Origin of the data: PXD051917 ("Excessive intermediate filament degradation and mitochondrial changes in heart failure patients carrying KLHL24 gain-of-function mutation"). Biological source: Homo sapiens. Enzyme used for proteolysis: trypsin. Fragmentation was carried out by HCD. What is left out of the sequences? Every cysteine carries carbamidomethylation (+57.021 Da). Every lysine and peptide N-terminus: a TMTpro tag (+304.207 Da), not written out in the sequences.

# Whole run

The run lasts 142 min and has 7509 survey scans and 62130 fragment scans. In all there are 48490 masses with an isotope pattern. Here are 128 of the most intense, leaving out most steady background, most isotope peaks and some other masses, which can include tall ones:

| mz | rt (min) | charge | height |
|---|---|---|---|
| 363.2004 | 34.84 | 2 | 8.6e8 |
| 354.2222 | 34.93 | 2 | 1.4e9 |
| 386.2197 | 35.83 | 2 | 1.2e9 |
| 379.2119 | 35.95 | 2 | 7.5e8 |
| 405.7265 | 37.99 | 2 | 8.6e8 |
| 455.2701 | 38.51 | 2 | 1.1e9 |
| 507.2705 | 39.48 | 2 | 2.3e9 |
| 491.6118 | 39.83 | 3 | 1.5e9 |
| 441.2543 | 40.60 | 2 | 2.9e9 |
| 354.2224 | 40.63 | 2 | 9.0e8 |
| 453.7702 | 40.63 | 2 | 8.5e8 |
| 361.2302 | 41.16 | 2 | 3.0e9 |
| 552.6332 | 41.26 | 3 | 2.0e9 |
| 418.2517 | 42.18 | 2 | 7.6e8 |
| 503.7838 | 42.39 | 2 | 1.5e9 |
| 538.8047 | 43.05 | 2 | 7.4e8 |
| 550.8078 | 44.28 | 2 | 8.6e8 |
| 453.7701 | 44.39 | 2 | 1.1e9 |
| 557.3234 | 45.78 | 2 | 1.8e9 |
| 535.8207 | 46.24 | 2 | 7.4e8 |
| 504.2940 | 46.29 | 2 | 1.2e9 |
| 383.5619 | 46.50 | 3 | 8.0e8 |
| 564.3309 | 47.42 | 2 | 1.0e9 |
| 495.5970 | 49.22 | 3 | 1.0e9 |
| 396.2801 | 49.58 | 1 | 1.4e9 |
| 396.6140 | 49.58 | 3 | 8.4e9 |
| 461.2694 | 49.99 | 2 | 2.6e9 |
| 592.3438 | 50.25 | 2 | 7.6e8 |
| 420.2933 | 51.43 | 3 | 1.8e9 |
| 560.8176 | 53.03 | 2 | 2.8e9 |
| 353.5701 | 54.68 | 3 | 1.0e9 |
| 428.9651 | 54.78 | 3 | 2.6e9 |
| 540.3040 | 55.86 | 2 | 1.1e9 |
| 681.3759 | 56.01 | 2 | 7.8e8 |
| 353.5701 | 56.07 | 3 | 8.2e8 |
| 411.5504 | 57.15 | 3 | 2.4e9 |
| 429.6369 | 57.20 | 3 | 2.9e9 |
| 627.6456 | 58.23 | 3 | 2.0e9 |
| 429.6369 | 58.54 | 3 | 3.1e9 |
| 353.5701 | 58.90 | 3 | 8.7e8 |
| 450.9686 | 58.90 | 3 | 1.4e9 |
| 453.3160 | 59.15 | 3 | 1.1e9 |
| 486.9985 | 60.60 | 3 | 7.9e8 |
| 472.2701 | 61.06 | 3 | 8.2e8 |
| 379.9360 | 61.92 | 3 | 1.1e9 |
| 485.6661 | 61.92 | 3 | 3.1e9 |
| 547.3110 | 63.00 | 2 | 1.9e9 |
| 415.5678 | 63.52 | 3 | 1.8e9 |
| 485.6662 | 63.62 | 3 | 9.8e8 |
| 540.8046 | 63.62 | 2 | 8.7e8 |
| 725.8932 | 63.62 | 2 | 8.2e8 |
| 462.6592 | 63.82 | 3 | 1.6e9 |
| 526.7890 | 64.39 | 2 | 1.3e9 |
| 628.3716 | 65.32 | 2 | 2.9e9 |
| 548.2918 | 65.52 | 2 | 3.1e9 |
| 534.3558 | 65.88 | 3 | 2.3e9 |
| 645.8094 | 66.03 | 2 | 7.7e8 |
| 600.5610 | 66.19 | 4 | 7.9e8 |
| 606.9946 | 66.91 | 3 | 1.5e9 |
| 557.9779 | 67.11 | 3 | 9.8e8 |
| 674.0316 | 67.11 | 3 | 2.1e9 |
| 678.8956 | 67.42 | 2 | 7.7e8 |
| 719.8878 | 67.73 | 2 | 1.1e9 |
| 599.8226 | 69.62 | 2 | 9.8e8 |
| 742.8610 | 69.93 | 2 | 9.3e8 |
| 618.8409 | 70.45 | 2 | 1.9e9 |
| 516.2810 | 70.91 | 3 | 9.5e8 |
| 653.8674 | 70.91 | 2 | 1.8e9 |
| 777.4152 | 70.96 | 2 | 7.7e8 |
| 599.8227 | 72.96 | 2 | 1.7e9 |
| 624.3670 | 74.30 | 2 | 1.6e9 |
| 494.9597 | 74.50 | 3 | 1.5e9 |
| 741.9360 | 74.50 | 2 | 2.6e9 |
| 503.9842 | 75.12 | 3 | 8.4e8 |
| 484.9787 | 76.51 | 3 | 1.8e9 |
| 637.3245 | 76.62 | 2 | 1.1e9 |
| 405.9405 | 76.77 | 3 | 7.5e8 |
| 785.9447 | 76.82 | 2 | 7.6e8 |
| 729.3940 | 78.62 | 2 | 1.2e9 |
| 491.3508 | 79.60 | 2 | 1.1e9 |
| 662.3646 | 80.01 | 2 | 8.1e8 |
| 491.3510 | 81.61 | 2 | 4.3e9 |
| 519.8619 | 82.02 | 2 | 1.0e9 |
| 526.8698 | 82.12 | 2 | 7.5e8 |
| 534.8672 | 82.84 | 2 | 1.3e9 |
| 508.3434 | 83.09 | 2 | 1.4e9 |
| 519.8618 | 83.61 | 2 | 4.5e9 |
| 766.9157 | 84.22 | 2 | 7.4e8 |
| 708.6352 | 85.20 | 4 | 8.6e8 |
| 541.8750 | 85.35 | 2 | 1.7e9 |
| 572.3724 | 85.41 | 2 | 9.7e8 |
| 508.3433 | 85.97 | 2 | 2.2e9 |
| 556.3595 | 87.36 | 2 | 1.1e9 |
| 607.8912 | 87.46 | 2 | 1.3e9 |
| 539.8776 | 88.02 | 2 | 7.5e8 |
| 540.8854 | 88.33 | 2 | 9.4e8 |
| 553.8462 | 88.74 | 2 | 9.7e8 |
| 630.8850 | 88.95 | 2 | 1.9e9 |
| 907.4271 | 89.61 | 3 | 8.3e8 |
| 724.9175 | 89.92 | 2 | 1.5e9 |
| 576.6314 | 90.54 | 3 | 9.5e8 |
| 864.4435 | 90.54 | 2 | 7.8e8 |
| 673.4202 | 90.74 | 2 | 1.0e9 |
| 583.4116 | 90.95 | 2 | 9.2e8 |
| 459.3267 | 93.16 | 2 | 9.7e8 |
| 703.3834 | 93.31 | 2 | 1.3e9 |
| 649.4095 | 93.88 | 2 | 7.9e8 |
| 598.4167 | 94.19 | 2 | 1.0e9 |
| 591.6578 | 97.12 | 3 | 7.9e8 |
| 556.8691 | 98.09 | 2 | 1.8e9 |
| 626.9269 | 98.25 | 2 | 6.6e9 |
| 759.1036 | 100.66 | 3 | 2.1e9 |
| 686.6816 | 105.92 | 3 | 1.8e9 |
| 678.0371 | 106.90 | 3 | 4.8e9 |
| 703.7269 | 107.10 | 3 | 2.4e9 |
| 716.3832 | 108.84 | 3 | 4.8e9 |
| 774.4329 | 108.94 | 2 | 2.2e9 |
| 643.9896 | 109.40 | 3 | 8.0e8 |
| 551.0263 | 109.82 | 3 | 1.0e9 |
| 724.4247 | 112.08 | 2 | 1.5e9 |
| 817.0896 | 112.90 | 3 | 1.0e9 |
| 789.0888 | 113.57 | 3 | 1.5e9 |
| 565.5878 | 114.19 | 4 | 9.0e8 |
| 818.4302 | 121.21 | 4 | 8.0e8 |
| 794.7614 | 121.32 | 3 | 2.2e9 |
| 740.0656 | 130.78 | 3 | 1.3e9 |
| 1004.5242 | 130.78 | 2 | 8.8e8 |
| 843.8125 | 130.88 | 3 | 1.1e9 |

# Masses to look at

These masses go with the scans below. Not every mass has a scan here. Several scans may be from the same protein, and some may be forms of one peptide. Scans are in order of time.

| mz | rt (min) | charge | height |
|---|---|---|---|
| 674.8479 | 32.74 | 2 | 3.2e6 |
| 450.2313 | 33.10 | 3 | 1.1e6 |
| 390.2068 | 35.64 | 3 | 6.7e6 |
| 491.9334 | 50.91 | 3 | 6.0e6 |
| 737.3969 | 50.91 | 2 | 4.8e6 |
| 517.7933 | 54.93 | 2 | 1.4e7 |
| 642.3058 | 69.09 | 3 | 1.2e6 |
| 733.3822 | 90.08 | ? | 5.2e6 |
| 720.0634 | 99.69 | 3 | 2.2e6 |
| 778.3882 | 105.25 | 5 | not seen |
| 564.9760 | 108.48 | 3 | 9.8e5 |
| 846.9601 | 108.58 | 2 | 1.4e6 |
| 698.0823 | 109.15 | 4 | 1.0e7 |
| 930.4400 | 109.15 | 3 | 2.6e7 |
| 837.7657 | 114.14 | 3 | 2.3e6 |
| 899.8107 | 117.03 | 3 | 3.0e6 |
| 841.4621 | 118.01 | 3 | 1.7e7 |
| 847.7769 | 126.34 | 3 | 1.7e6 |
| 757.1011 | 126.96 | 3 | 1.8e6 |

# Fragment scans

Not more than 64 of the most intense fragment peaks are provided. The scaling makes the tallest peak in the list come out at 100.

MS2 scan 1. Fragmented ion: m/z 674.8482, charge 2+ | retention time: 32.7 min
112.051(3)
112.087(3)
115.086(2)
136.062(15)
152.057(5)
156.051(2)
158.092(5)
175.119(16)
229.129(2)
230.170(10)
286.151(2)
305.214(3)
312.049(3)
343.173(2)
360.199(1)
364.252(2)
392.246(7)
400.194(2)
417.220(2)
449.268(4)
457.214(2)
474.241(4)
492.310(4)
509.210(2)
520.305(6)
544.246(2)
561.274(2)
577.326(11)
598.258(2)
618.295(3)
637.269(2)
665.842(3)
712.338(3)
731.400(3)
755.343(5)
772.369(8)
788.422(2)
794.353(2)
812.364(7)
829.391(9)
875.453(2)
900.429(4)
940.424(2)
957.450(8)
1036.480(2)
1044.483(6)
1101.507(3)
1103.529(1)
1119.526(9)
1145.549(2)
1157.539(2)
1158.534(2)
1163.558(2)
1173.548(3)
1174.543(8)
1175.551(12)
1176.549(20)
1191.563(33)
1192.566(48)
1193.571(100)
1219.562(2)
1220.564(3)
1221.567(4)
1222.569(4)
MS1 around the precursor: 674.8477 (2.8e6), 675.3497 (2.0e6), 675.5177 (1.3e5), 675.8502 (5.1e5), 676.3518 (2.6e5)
Possible identities:
  SGAGPGGSGGGGAR (0.99)
From: Translation initiation factor eIF2B subunit epsilon (EIF2B5, Q13144)
Ion assignments:
- 112.087: imm R-NH3
- 158.092: y(1)-NH3
- 175.119: y(1)
- 229.129: y(2)-NH3
- 286.151: y(3)-NH3
- 305.214: whole tag
- 343.173: y(4)-NH3
- 360.199: y(4)
- 364.252: a(1)
- 392.246: b(1)
- 400.194: y(5)-NH3
- 417.220: y(5)
- 449.268: b(2)
- 457.214: y(6)-NH3
- 474.241: y(6)
- 492.310: a(3)
- 520.305: b(3)
- 544.246: y(7)-NH3
- 561.274: y(7)
- 577.326: b(4)
- 618.295: y(8)
- 665.842: parent-H2O++
- 731.400: b(6)
- 755.343: y(10)-NH3
- 772.369: y(10)
- 788.422: b(7)
- 812.364: y(11)-NH3
- 829.391: y(11)
- 875.453: b(8)
- 900.429: y(12)
- 940.424: y(13)-NH3
- 957.450: y(13)
- 1103.529: b(12)

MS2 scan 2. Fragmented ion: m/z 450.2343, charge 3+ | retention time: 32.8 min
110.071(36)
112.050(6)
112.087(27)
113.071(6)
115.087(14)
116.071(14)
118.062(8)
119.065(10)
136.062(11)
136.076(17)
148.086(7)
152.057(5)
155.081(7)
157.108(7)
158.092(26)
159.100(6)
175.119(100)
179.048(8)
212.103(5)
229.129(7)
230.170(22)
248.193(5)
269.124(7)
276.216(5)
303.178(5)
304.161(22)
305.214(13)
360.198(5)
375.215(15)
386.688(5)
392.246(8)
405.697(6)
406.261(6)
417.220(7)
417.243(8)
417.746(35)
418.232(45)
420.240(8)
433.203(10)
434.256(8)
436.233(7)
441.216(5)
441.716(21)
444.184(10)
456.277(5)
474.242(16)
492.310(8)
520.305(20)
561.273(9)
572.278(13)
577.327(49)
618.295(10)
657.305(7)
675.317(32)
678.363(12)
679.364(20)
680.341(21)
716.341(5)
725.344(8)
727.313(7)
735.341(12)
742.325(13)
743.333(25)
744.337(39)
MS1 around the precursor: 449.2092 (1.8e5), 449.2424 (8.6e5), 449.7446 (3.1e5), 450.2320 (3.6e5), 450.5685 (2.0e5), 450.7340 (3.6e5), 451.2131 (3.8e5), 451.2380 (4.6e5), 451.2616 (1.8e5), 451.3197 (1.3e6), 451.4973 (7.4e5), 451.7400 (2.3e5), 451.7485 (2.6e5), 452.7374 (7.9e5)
The same neutral mass as scan 1, in a different charge state and at about the same time. Shared peaks include that scan's b(3), b(4), y(1), y(4), y(5), y(6), y(7) and y(8).
Possible identities:
  SGAGPGGSGGGGAR (0.99)
From: Translation initiation factor eIF2B subunit epsilon (EIF2B5, Q13144)
Ion assignments:
- 112.087: imm R-NH3
- 157.108: y(1)-H2O
- 158.092: y(1)-NH3
- 175.119: y(1)
- 212.103: internal GPG
- 229.129: y(2)-NH3
- 269.124: internal GPGG
- 303.178: y(3)
- 305.214: whole tag
- 360.198: y(4)
- 386.688: y(10)++
- 392.246: b(1)
- 417.220: y(5)
- 441.716: y(12)-H2O++
- 474.242: y(6)
- 492.310: a(3)
- 520.305: b(3)
- 561.273: y(7)
- 577.327: b(4)
- 618.295: y(8)
- 657.305: y(9)-H2O
- 675.317: y(9)

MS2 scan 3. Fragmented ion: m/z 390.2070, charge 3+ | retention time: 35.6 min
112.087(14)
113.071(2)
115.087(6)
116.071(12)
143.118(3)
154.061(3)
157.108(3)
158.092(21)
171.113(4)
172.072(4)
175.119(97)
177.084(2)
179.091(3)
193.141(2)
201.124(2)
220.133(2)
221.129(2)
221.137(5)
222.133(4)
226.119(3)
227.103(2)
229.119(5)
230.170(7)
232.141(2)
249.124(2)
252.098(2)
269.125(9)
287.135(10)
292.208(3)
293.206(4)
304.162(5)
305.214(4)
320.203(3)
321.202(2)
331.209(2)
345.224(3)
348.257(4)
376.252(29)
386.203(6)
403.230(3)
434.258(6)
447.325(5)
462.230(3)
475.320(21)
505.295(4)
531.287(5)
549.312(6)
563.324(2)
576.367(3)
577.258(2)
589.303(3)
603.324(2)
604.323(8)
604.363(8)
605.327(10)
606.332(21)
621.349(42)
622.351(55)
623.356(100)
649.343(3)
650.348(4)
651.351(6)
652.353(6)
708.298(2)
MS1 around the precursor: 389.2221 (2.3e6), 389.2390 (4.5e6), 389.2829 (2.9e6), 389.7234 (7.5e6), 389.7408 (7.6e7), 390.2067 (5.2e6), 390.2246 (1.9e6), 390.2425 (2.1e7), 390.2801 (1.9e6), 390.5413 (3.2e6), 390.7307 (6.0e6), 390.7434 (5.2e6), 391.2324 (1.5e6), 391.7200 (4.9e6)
Possible identities:
  RMDASER (0.85)
From: Aldehyde dehydrogenase X, mitochondrial (ALDH1B1, P30837) (or a close relative)
Ion assignments:
- 112.087: imm R-NH3
- 157.108: y(1)-H2O
- 158.092: y(1)-NH3
- 175.119: y(1)
- 287.135: y(2)-NH3
- 304.162: y(2)
- 305.214: whole tag
- 462.230: y(4)
- 577.258: y(5)
- 708.298: y(6)

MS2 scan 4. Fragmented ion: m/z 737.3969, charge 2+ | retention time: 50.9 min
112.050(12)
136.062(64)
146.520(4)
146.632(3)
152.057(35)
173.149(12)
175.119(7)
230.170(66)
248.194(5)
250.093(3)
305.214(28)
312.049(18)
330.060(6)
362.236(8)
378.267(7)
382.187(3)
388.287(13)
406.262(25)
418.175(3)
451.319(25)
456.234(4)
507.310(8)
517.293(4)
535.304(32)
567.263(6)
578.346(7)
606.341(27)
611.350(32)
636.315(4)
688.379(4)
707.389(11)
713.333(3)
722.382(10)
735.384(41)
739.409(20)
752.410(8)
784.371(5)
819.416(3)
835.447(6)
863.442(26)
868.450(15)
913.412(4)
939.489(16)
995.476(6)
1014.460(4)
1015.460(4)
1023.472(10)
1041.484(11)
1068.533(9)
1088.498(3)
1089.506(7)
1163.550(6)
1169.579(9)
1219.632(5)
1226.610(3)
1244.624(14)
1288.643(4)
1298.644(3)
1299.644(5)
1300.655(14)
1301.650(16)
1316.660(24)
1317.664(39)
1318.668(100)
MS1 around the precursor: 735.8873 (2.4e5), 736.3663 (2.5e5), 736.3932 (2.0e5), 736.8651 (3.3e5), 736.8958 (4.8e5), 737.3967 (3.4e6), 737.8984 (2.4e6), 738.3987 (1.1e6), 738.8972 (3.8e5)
Possible identities:
  TEAEQCK (0.99)
From: U5 small nuclear ribonucleoprotein 200 kDa helicase (SNRNP200, O75643)
Ion assignments:
- 305.214: whole tag
- 378.267: a(1)
- 406.262: b(1)
- 451.319: y(1)
- 507.310: a(2)
- 517.293: b(2)-H2O
- 535.304: b(2)
- 578.346: a(3)
- 606.341: b(3)
- 611.350: y(2)
- 707.389: a(4)
- 722.382: y(3)-NH3
- 735.384: b(4)
- 739.409: y(3)
- 835.447: a(5)
- 863.442: b(5)
- 868.450: y(4)
- 939.489: y(5)
- 995.476: a(6)
- 1023.472: b(6)
- 1068.533: y(6)

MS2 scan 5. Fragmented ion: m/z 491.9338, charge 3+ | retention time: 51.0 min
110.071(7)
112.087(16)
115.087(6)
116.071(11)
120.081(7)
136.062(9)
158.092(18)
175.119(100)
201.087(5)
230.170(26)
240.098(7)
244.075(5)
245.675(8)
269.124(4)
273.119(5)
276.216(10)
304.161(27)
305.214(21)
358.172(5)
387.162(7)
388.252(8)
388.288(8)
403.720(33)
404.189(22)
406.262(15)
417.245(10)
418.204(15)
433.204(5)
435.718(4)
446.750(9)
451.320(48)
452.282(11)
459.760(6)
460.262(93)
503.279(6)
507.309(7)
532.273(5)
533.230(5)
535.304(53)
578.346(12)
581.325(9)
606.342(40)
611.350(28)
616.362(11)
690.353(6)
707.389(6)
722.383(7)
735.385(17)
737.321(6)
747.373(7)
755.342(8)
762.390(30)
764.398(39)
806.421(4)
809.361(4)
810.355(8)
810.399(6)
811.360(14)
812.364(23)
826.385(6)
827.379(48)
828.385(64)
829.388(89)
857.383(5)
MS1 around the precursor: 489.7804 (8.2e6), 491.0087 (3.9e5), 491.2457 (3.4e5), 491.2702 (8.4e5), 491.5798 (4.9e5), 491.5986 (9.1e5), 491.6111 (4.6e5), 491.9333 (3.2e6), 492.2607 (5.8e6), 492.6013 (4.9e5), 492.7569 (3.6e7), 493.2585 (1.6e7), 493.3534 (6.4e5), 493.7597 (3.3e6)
The same neutral mass as scan 4, at another charge and at about the same time. Shared peaks include scan 4's b(1), b(2), b(3), b(4), y(1) and y(2).
Possible identities:
  TEAEQCK (0.99)
From: U5 small nuclear ribonucleoprotein 200 kDa helicase (SNRNP200, O75643)
Ion assignments:
- 305.214: whole tag
- 406.262: b(1)
- 451.320: y(1)
- 507.309: a(2)
- 535.304: b(2)
- 578.346: a(3)
- 606.342: b(3)
- 611.350: y(2)
- 707.389: a(4)
- 722.383: y(3)-NH3
- 735.385: b(4)

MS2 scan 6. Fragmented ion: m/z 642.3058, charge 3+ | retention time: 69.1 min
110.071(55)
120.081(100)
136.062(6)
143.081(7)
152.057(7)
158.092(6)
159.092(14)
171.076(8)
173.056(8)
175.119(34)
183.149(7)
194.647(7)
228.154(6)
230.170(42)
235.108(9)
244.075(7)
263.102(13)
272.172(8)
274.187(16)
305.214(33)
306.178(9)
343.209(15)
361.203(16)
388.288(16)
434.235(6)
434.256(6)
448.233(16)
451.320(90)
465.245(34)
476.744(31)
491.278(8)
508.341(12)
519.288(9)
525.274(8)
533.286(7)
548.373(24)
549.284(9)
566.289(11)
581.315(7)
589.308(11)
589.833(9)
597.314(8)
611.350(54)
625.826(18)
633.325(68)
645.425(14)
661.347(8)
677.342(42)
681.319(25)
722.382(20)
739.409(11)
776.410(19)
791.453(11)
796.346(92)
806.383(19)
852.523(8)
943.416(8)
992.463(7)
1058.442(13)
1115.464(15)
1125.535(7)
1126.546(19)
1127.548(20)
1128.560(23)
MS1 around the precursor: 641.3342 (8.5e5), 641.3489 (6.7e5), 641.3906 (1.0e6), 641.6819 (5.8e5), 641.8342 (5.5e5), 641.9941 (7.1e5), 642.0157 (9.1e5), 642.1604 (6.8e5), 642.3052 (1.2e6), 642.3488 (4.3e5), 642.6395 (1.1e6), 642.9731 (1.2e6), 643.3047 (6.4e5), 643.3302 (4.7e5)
Possible identities:
  CTDDFN[Deamidated]GAQCK (0.99)
From: 26S proteasome regulatory subunit 6A (PSMC3, P17980)
Ion assignments:
- 120.081: imm F
- 305.214: whole tag
- 306.178: y(2)++
- 434.235: y(5)++
- 451.320: y(1)
- 465.245: b(1)
- 566.289: b(2)
- 611.350: y(2)
- 681.319: b(3)
- 722.382: y(3)-NH3
- 739.409: y(3)
- 796.346: b(4)
- 943.416: b(5)
- 1058.442: b(6)
- 1115.464: b(7)

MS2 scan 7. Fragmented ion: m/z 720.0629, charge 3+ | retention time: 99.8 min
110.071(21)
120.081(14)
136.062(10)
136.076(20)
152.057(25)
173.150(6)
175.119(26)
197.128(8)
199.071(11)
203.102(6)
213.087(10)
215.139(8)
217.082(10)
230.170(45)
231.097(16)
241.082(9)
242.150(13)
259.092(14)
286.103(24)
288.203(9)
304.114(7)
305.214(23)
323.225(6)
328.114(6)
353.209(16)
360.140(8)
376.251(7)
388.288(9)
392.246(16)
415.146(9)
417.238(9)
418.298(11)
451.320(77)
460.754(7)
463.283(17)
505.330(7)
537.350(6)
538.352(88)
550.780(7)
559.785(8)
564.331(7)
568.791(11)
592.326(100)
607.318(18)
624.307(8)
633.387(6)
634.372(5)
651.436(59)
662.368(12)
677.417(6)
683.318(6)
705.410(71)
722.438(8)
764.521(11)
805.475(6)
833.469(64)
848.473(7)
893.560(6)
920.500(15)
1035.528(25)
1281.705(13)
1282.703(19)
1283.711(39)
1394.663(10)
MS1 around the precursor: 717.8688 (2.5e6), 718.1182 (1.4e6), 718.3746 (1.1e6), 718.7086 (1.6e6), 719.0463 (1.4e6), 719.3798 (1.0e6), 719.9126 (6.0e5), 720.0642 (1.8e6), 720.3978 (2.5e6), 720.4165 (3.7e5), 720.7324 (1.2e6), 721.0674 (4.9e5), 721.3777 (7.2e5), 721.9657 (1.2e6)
Possible identities:
  SAELQSDTEEILSK (0.99)
From: U5 small nuclear ribonucleoprotein 200 kDa helicase (SNRNP200, O75643)
Ion assignments:
- 199.071: internal DT-H2O
- 203.102: internal TE-CO
- 213.087: internal TE-H2O
- 217.082: internal DT
- 231.097: internal TE
- 241.082: internal EE-H2O
- 242.150: internal LQ
- 259.092: internal EE
- 286.103: internal SDT-H2O
- 304.114: internal SDT
- 305.214: whole tag
- 360.140: internal TEE
- 392.246: b(1)
- 451.320: y(1)
- 463.283: b(2)
- 538.352: y(2)
- 564.331: a(3)
- 592.326: b(3)
- 651.436: y(3)
- 677.417: a(4)
- 705.410: b(4)
- 764.521: y(4)
- 805.475: a(5)
- 833.469: b(5)
- 893.560: y(5)
- 920.500: b(6)
- 1035.528: b(7)
- 1394.663: b(10)

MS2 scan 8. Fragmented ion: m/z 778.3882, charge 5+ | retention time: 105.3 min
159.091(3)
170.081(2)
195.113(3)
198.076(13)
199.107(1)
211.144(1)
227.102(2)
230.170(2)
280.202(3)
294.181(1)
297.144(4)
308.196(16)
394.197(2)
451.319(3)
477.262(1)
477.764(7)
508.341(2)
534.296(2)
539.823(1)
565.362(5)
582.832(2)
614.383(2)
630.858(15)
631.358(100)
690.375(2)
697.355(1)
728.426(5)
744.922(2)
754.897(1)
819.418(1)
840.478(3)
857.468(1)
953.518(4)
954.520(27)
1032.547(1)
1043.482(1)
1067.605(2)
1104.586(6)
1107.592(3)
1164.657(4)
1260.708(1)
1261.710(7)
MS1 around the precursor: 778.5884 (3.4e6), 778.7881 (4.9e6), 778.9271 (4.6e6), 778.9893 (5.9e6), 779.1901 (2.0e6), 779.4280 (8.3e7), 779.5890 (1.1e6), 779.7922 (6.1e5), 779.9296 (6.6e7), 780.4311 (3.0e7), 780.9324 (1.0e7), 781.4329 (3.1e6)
Possible identities:
  FLYEPLPVESHLDHCMHDHFN[Deamidated]AEIVTK (0.55)
  FLYEPLPVESHLDHCMHDHFNAEIVTK with an M+1 precursor (0.35)
From: U5 small nuclear ribonucleoprotein 200 kDa helicase (SNRNP200, O75643)
Ion assignments for the leading candidate:
- 451.319: y(1)
- 565.362: b(2)
- 728.426: b(3)
- 857.468: b(4)
- 954.520: b(5)
- 1067.605: b(6)
- 1164.657: b(7)

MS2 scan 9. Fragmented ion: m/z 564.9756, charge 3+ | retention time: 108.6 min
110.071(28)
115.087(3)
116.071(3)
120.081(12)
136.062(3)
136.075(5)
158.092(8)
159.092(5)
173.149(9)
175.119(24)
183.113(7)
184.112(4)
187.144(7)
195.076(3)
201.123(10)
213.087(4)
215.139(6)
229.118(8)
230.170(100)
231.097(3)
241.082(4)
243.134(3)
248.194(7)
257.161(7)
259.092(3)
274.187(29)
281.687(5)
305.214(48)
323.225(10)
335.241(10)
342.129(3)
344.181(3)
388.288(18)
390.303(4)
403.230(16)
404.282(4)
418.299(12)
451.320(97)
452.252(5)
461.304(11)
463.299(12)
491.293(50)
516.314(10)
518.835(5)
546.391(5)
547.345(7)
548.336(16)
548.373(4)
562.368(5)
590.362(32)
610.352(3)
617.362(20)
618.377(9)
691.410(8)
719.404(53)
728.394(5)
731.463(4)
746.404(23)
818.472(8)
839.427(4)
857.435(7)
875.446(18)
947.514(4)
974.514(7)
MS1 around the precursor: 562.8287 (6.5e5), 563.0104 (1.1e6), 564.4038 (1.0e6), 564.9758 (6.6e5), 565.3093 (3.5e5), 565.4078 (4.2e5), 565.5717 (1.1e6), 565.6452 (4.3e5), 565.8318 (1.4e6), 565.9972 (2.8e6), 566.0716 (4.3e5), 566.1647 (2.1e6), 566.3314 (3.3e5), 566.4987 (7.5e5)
Possible identities:
  WVEVEETIEVR (0.99)
From: Isoform 3 of Obscurin (OBSCN, Q5VST9-3)
Ion assignments:
- 158.092: y(1)-NH3
- 159.092: imm W
- 175.119: y(1)
- 187.144: internal TI-CO
- 201.123: internal VE-CO
- 213.087: internal ET-H2O
- 215.139: internal TI
- 229.118: internal VE
- 231.097: internal ET
- 241.082: internal EE-H2O
- 243.134: internal IE
- 257.161: y(2)-NH3
- 259.092: internal EE
- 274.187: y(2)
- 305.214: whole tag
- 344.181: internal ETI
- 403.230: y(3)
- 463.299: a(1)
- 491.293: b(1)
- 516.314: y(4)
- 562.368: a(2)
- 590.362: b(2)
- 617.362: y(5)
- 691.410: a(3)
- 719.404: b(3)
- 728.394: y(6)-H2O
- 746.404: y(6)
- 818.472: b(4)
- 857.435: y(7)-H2O
- 875.446: y(7)
- 947.514: b(5)
- 974.514: y(8)

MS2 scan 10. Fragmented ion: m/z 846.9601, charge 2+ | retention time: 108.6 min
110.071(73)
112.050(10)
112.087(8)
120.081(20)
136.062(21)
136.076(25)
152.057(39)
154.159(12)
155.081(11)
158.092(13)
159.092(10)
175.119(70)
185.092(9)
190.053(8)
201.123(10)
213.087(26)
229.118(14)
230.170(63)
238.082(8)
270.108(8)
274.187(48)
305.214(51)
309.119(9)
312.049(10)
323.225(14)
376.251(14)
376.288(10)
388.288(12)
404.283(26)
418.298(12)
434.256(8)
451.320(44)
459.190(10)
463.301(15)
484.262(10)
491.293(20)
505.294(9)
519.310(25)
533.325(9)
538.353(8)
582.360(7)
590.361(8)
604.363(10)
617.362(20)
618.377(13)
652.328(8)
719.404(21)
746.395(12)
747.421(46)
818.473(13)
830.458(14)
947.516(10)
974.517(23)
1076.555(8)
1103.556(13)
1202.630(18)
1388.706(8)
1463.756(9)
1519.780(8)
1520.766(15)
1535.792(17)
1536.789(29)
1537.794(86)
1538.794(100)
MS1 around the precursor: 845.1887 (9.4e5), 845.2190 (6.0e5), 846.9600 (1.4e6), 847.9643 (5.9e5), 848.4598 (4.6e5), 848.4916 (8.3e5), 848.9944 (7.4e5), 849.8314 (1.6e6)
The same neutral mass as scan 9, at another charge and at about the same time. The peaks in common include scan 9's b(2), b(3), b(4), b(5), y(1), y(2), y(5) and y(8).
Possible identities:
  WVEVEETIEVR (0.99)
From: Isoform 3 of Obscurin (OBSCN, Q5VST9-3)
Ion assignments:
- 112.087: imm R-NH3
- 158.092: y(1)-NH3
- 159.092: imm W
- 175.119: y(1)
- 274.187: y(2)
- 305.214: whole tag
- 463.301: a(1)
- 491.293: b(1)
- 590.361: b(2)
- 617.362: y(5)
- 719.404: b(3)
- 818.473: b(4)
- 947.516: b(5)
- 974.517: y(8)
- 1076.555: b(6)
- 1103.556: y(9)
- 1202.630: y(10)

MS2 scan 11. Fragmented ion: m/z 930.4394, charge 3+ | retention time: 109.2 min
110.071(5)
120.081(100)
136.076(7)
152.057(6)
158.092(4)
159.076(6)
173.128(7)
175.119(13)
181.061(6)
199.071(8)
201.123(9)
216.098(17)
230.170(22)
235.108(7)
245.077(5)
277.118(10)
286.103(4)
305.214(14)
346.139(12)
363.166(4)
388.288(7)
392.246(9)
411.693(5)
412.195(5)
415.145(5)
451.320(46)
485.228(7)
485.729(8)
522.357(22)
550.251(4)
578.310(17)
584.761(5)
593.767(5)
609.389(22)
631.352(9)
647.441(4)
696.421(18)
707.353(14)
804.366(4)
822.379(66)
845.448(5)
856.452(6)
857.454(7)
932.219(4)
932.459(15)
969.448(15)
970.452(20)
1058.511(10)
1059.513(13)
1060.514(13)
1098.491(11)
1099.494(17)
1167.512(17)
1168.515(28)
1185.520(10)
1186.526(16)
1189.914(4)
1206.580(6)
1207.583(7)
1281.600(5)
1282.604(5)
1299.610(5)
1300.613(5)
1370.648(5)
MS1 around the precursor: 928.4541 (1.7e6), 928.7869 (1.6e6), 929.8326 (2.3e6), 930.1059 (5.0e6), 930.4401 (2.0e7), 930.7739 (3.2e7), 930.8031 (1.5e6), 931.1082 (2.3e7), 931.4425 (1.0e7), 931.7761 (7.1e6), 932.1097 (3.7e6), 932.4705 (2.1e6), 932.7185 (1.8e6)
Possible identities:
  SGEEDFESLASQFSDCSSAK (0.99)
From: Peptidyl-prolyl cis-trans isomerase NIMA-interacting 1 (PIN1, Q13526)
Ion assignments:
- 120.081: imm F
- 159.076: internal AS
- 173.128: internal SL-CO
- 201.123: internal SL
- 216.098: internal SQ
- 235.108: internal FS
- 245.077: internal ED
- 277.118: internal FE
- 305.214: whole tag
- 363.166: internal SQF
- 392.246: b(1)
- 451.320: y(1)
- 522.357: y(2)
- 578.310: b(3)
- 609.389: y(3)
- 696.421: y(4)
- 707.353: b(4)
- 804.366: b(5)-H2O
- 822.379: b(5)
- 856.452: y(5)
- 969.448: b(6)
- 1058.511: y(7)
- 1059.513: y(7) iso1
- 1060.514: y(7) iso2
- 1098.491: b(7)
- 1167.512: b(8)-H2O
- 1185.520: b(8)

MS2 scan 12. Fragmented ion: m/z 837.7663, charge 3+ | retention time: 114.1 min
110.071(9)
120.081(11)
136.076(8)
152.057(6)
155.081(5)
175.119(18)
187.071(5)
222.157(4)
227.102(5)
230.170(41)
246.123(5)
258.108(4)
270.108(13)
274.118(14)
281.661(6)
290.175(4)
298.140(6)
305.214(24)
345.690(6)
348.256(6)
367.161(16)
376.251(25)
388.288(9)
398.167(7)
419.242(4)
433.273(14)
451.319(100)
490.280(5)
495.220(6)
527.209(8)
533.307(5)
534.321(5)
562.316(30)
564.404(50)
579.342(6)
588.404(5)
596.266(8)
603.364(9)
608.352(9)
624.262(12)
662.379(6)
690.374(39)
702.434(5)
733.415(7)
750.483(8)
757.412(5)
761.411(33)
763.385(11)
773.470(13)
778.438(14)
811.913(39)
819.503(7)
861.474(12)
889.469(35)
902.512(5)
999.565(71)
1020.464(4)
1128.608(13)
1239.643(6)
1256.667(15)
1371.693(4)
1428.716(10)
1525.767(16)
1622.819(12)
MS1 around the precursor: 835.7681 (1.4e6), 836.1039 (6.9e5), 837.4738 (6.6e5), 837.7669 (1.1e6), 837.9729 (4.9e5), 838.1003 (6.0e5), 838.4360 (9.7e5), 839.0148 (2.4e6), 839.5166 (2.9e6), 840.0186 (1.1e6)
Possible identities:
  AGEQAQPPGDQEPEAVLAMLR (0.99)
From: Integrator complex assembly factor BRAT1 (BRAT1, Q6PJG6)
Ion assignments:
- 155.081: internal PG
- 175.119: y(1)
- 187.071: internal GE
- 227.102: internal EP
- 258.108: internal EQ
- 270.108: internal PGD
- 298.140: internal PEA
- 305.214: whole tag
- 348.256: a(1)
- 367.161: internal PPGD
- 376.251: b(1)
- 398.167: internal PGDQ
- 419.242: y(3)
- 433.273: b(2)
- 490.280: y(4)
- 495.220: internal PPGDQ
- 527.209: internal PGDQE
- 534.321: a(3)
- 562.316: b(3)
- 603.364: y(5)
- 624.262: internal PPGDQE
- 662.379: a(4)
- 690.374: b(4)
- 702.434: y(6)
- 733.415: a(5)
- 761.411: b(5)
- 763.385: y(14)++
- 773.470: y(7)
- 811.913: y(15)++
- 861.474: a(6)
- 889.469: b(6)
- 902.512: y(8)
- 999.565: y(9)
- 1128.608: y(10)
- 1239.643: y(11)-NH3
- 1256.667: y(11)
- 1371.693: y(12)
- 1428.716: y(13)
- 1525.767: y(14)
- 1622.819: y(15)

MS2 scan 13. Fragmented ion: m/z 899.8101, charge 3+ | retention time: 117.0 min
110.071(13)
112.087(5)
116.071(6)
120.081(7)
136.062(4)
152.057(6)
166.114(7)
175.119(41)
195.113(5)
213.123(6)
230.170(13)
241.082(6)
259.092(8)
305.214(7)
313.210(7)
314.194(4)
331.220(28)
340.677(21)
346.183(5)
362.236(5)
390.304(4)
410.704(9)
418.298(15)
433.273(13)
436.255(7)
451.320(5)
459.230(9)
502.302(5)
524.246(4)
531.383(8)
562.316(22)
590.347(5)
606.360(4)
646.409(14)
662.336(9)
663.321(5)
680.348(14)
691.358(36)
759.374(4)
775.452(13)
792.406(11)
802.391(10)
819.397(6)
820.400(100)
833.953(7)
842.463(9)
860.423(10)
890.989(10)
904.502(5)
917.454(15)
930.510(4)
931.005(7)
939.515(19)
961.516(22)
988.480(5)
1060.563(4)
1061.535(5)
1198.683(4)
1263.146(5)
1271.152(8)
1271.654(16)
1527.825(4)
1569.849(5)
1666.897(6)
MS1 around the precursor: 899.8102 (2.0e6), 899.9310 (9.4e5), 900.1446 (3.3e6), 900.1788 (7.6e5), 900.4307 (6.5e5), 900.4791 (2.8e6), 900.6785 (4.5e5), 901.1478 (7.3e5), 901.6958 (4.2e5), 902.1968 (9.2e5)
Possible identities:
  GAEEEPPPPLQAVLVADSFDRR (0.90)
From: Translation initiation factor eIF2B subunit epsilon (EIF2B5, Q13144)
Ion assignments:
- 112.087: imm R-NH3
- 120.081: imm F
- 166.114: y(2)++
- 175.119: y(1)
- 195.113: internal PP
- 241.082: internal EE-H2O
- 259.092: internal EE
- 305.214: whole tag
- 313.210: y(2)-H2O
- 314.194: y(2)-NH3
- 331.220: y(2)
- 340.677: y(5)++
- 362.236: b(1)
- 433.273: b(2)
- 436.255: internal PPLQ
- 502.302: internal PPPPL
- 562.316: b(3)
- 606.360: internal PPLQAV
- 662.336: y(5)-H2O
- 663.321: y(5)-NH3
- 680.348: y(5)
- 691.358: b(4)
- 792.406: a(5)
- 802.391: b(5)-H2O
- 820.400: b(5)
- 833.953: y(15)-NH3++
- 842.463: y(15)++
- 890.989: y(16)++
- 917.454: b(6)
- 930.510: y(17)-H2O++
- 931.005: y(17)-NH3++
- 939.515: y(17)++
- 1060.563: y(9)-H2O
- 1061.535: y(9)-NH3
- 1569.849: y(14)-NH3
- 1666.897: y(15)-NH3

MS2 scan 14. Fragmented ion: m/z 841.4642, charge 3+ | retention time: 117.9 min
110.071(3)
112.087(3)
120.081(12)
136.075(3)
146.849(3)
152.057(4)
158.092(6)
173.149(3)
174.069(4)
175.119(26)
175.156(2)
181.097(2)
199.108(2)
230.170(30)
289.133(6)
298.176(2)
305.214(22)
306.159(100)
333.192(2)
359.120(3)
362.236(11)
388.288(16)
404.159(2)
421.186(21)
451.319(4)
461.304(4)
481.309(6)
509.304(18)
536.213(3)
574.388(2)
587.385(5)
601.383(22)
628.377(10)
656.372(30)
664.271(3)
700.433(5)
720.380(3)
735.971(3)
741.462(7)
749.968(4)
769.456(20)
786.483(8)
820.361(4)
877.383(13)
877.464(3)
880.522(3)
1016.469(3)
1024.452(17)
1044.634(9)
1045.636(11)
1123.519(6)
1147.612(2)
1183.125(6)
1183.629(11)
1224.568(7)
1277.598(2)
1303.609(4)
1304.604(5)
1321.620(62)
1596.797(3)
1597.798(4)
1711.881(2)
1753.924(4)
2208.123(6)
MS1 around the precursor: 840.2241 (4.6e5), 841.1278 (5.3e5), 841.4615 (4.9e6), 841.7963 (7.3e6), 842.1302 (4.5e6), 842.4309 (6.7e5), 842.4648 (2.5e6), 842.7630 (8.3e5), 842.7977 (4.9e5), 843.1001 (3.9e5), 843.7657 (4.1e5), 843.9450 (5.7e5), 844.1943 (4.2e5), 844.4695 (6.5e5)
Possible identities:
  GFFIKPTVFGGVQDDMR (0.99)
From: Aldehyde dehydrogenase X, mitochondrial (ALDH1B1, P30837)
Ion assignments:
- 112.087: imm R-NH3
- 120.081: imm F
- 158.092: y(1)-NH3
- 175.119: y(1)
- 181.097: internal PT-H2O
- 199.108: internal PT
- 289.133: y(2)-NH3
- 298.176: internal PTV
- 305.214: whole tag
- 306.159: y(2)
- 359.120: internal QDD
- 362.236: b(1)
- 404.159: y(3)-NH3
- 421.186: y(3)
- 481.309: a(2)
- 509.304: b(2)
- 536.213: y(4)
- 601.383: b(5)++
- 628.377: a(3)
- 656.372: b(3)
- 664.271: y(5)
- 700.433: b(7)++
- 741.462: a(4)
- 749.968: b(8)++
- 769.456: b(4)
- 820.361: y(7)
- 877.383: y(8)
- 877.464: y(13)++
- 880.522: b(11)++
- 1024.452: y(9)
- 1123.519: y(10)
- 1224.568: y(11)
- 1303.609: y(12)-H2O
- 1304.604: y(12)-NH3
- 1321.620: y(12)
- 1753.924: y(13)

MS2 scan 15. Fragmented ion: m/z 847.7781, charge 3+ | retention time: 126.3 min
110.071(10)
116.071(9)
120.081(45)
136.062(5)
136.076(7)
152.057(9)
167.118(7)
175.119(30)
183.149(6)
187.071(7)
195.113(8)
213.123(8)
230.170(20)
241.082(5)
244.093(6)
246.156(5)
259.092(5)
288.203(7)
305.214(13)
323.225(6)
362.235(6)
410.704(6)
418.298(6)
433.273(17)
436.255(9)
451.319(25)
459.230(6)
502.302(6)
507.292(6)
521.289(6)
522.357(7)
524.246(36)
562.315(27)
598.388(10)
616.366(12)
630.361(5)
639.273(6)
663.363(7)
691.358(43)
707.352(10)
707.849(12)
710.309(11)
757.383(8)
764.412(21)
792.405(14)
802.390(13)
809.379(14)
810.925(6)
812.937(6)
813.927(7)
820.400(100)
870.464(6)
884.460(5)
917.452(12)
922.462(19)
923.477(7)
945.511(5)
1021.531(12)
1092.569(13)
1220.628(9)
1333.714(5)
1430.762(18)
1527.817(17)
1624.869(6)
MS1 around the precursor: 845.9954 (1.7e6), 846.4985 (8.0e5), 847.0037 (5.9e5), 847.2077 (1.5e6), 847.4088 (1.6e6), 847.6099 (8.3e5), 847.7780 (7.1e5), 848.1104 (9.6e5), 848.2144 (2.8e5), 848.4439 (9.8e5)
Relative to scan 13, this peptide measures about 156.10 Da lighter. Shared peaks include that scan's b(1), b(2), b(3), b(4), b(5), b(6) and y(1). Moved by the same mass, divided by the ion's charge: scan 13's y(5) to 524.246 (y(4) here), y(15)++ to 764.412 (y(14)++ here), y(16)++ to 812.937 (y(15)++ here).
Possible identities:
  GAEEEPPPPLQAVLVADSFDR (0.99)
From: Translation initiation factor eIF2B subunit epsilon (EIF2B5, Q13144)
Ion assignments:
- 120.081: imm F
- 167.118: internal PP-CO
- 175.119: y(1)
- 187.071: internal AD
- 195.113: internal PP
- 241.082: internal EE-H2O
- 259.092: internal EE
- 305.214: whole tag
- 362.235: b(1)
- 433.273: b(2)
- 436.255: internal PPLQ
- 502.302: internal PPPPL
- 507.292: internal PPLQA
- 524.246: y(4)
- 562.315: b(3)
- 630.361: internal PPPPLQ
- 639.273: y(5)
- 663.363: a(4)
- 691.358: b(4)
- 710.309: y(6)
- 764.412: y(14)++
- 792.405: a(5)
- 802.390: b(5)-H2O
- 809.379: y(7)
- 812.937: y(15)++
- 820.400: b(5)
- 917.452: b(6)
- 922.462: y(8)
- 1021.531: y(9)
- 1092.569: y(10)
- 1220.628: y(11)
- 1333.714: y(12)
- 1430.762: y(13)
- 1527.817: y(14)
- 1624.869: y(15)

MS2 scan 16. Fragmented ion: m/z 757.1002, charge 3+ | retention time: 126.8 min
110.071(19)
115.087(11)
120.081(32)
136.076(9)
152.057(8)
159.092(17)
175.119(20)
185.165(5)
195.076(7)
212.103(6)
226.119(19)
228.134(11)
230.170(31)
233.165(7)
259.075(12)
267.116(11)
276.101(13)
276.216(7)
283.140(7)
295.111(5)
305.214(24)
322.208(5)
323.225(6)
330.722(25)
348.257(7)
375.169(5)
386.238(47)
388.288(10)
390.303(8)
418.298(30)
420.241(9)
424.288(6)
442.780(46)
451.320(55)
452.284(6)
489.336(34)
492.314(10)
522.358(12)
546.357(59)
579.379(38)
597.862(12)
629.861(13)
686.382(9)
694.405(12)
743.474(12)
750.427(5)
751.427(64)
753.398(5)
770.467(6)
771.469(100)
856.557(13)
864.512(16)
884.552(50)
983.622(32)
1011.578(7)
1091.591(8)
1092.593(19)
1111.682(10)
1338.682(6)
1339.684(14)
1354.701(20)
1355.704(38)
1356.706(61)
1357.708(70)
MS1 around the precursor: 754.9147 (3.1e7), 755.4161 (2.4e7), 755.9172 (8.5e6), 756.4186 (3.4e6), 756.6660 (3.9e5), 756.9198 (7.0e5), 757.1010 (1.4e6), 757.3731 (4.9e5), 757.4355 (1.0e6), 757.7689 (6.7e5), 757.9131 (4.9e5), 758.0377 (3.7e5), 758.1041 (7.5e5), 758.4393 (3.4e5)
Possible identities:
  LAGPQLVQM[Oxidation]FIGDGAK (0.99)
From: 26S proteasome regulatory subunit 6A (PSMC3, P17980)
Ion assignments:
- 120.081: imm F
- 226.119: internal PQ
- 228.134: internal VQ
- 267.116: internal M[Oxidation]F-CO
- 276.101: internal QM[Oxidation]
- 283.140: internal GPQ
- 295.111: internal M[Oxidation]F
- 305.214: whole tag
- 375.169: internal VQM[Oxidation]
- 390.303: a(1)
- 418.298: b(1)
- 451.320: y(1)
- 489.336: b(2)
- 522.358: y(2)
- 546.357: b(3)
- 579.379: y(3)
- 694.405: y(4)
- 743.474: a(5)
- 751.427: y(5)
- 771.469: b(5)
- 856.557: a(6)
- 864.512: y(6)
- 884.552: b(6)
- 983.622: b(7)
- 1011.578: y(7)
- 1111.682: b(8)

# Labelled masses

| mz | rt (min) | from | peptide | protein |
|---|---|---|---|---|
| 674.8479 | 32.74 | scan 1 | SGAGPGGSGGGGAR | EIF2B5 |
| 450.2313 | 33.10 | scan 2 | SGAGPGGSGGGGAR | EIF2B5 |
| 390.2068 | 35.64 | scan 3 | RMDASER | ALDH1B1 (or a close relative) |
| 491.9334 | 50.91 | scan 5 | TEAEQCK | SNRNP200 |
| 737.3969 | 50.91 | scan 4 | TEAEQCK | SNRNP200 |
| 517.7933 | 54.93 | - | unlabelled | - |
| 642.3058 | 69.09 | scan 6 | CTDDFN[Deamidated]GAQCK | PSMC3 |
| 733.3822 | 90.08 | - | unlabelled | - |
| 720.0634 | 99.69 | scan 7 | SAELQSDTEEILSK | SNRNP200 |
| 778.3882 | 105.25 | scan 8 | FLYEPLPVESHLDHCMHDHFN[Deamidated]AEIVTK (uncertain) | SNRNP200 |
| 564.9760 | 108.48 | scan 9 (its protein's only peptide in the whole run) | WVEVEETIEVR | OBSCN (rests on one peptide) |
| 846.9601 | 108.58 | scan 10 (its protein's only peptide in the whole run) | WVEVEETIEVR | OBSCN (rests on one peptide) |
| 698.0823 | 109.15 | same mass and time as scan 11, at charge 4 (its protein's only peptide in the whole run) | SGEEDFESLASQFSDCSSAK | PIN1 (rests on one peptide) |
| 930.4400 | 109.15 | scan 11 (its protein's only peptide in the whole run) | SGEEDFESLASQFSDCSSAK | PIN1 (rests on one peptide) |
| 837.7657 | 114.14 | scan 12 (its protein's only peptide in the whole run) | AGEQAQPPGDQEPEAVLAMLR | BRAT1 (rests on one peptide) |
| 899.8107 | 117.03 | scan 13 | GAEEEPPPPLQAVLVADSFDRR | EIF2B5 |
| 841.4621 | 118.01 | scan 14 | GFFIKPTVFGGVQDDMR | ALDH1B1 |
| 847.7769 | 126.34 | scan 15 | GAEEEPPPPLQAVLVADSFDR | EIF2B5 |
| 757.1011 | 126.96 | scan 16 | LAGPQLVQM[Oxidation]FIGDGAK | PSMC3 |

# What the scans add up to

- Scans 1, 2, 13 and 15: 3 peptides of Translation initiation factor eIF2B subunit epsilon (EIF2B5, Q13144). These scans cover residues 20-55 of its 721 residues.
- Scans 3 and 14: 2 peptides of Aldehyde dehydrogenase X, mitochondrial (ALDH1B1, P30837). These scans cover residues 95-101 and 395-411 of its 517 residues. 1 of the peptides could also come from a close relative.
- Scans 4, 5, 7 and 8: 3 peptides of U5 small nuclear ribonucleoprotein 200 kDa helicase (SNRNP200, O75643). These scans cover residues 764-770, 1717-1743 and 1905-1918 of its 2136 residues.
- Scans 6 and 16: 2 peptides of 26S proteasome regulatory subunit 6A (PSMC3, P17980). These scans cover residues 251-266 and 387-397 of its 439 residues.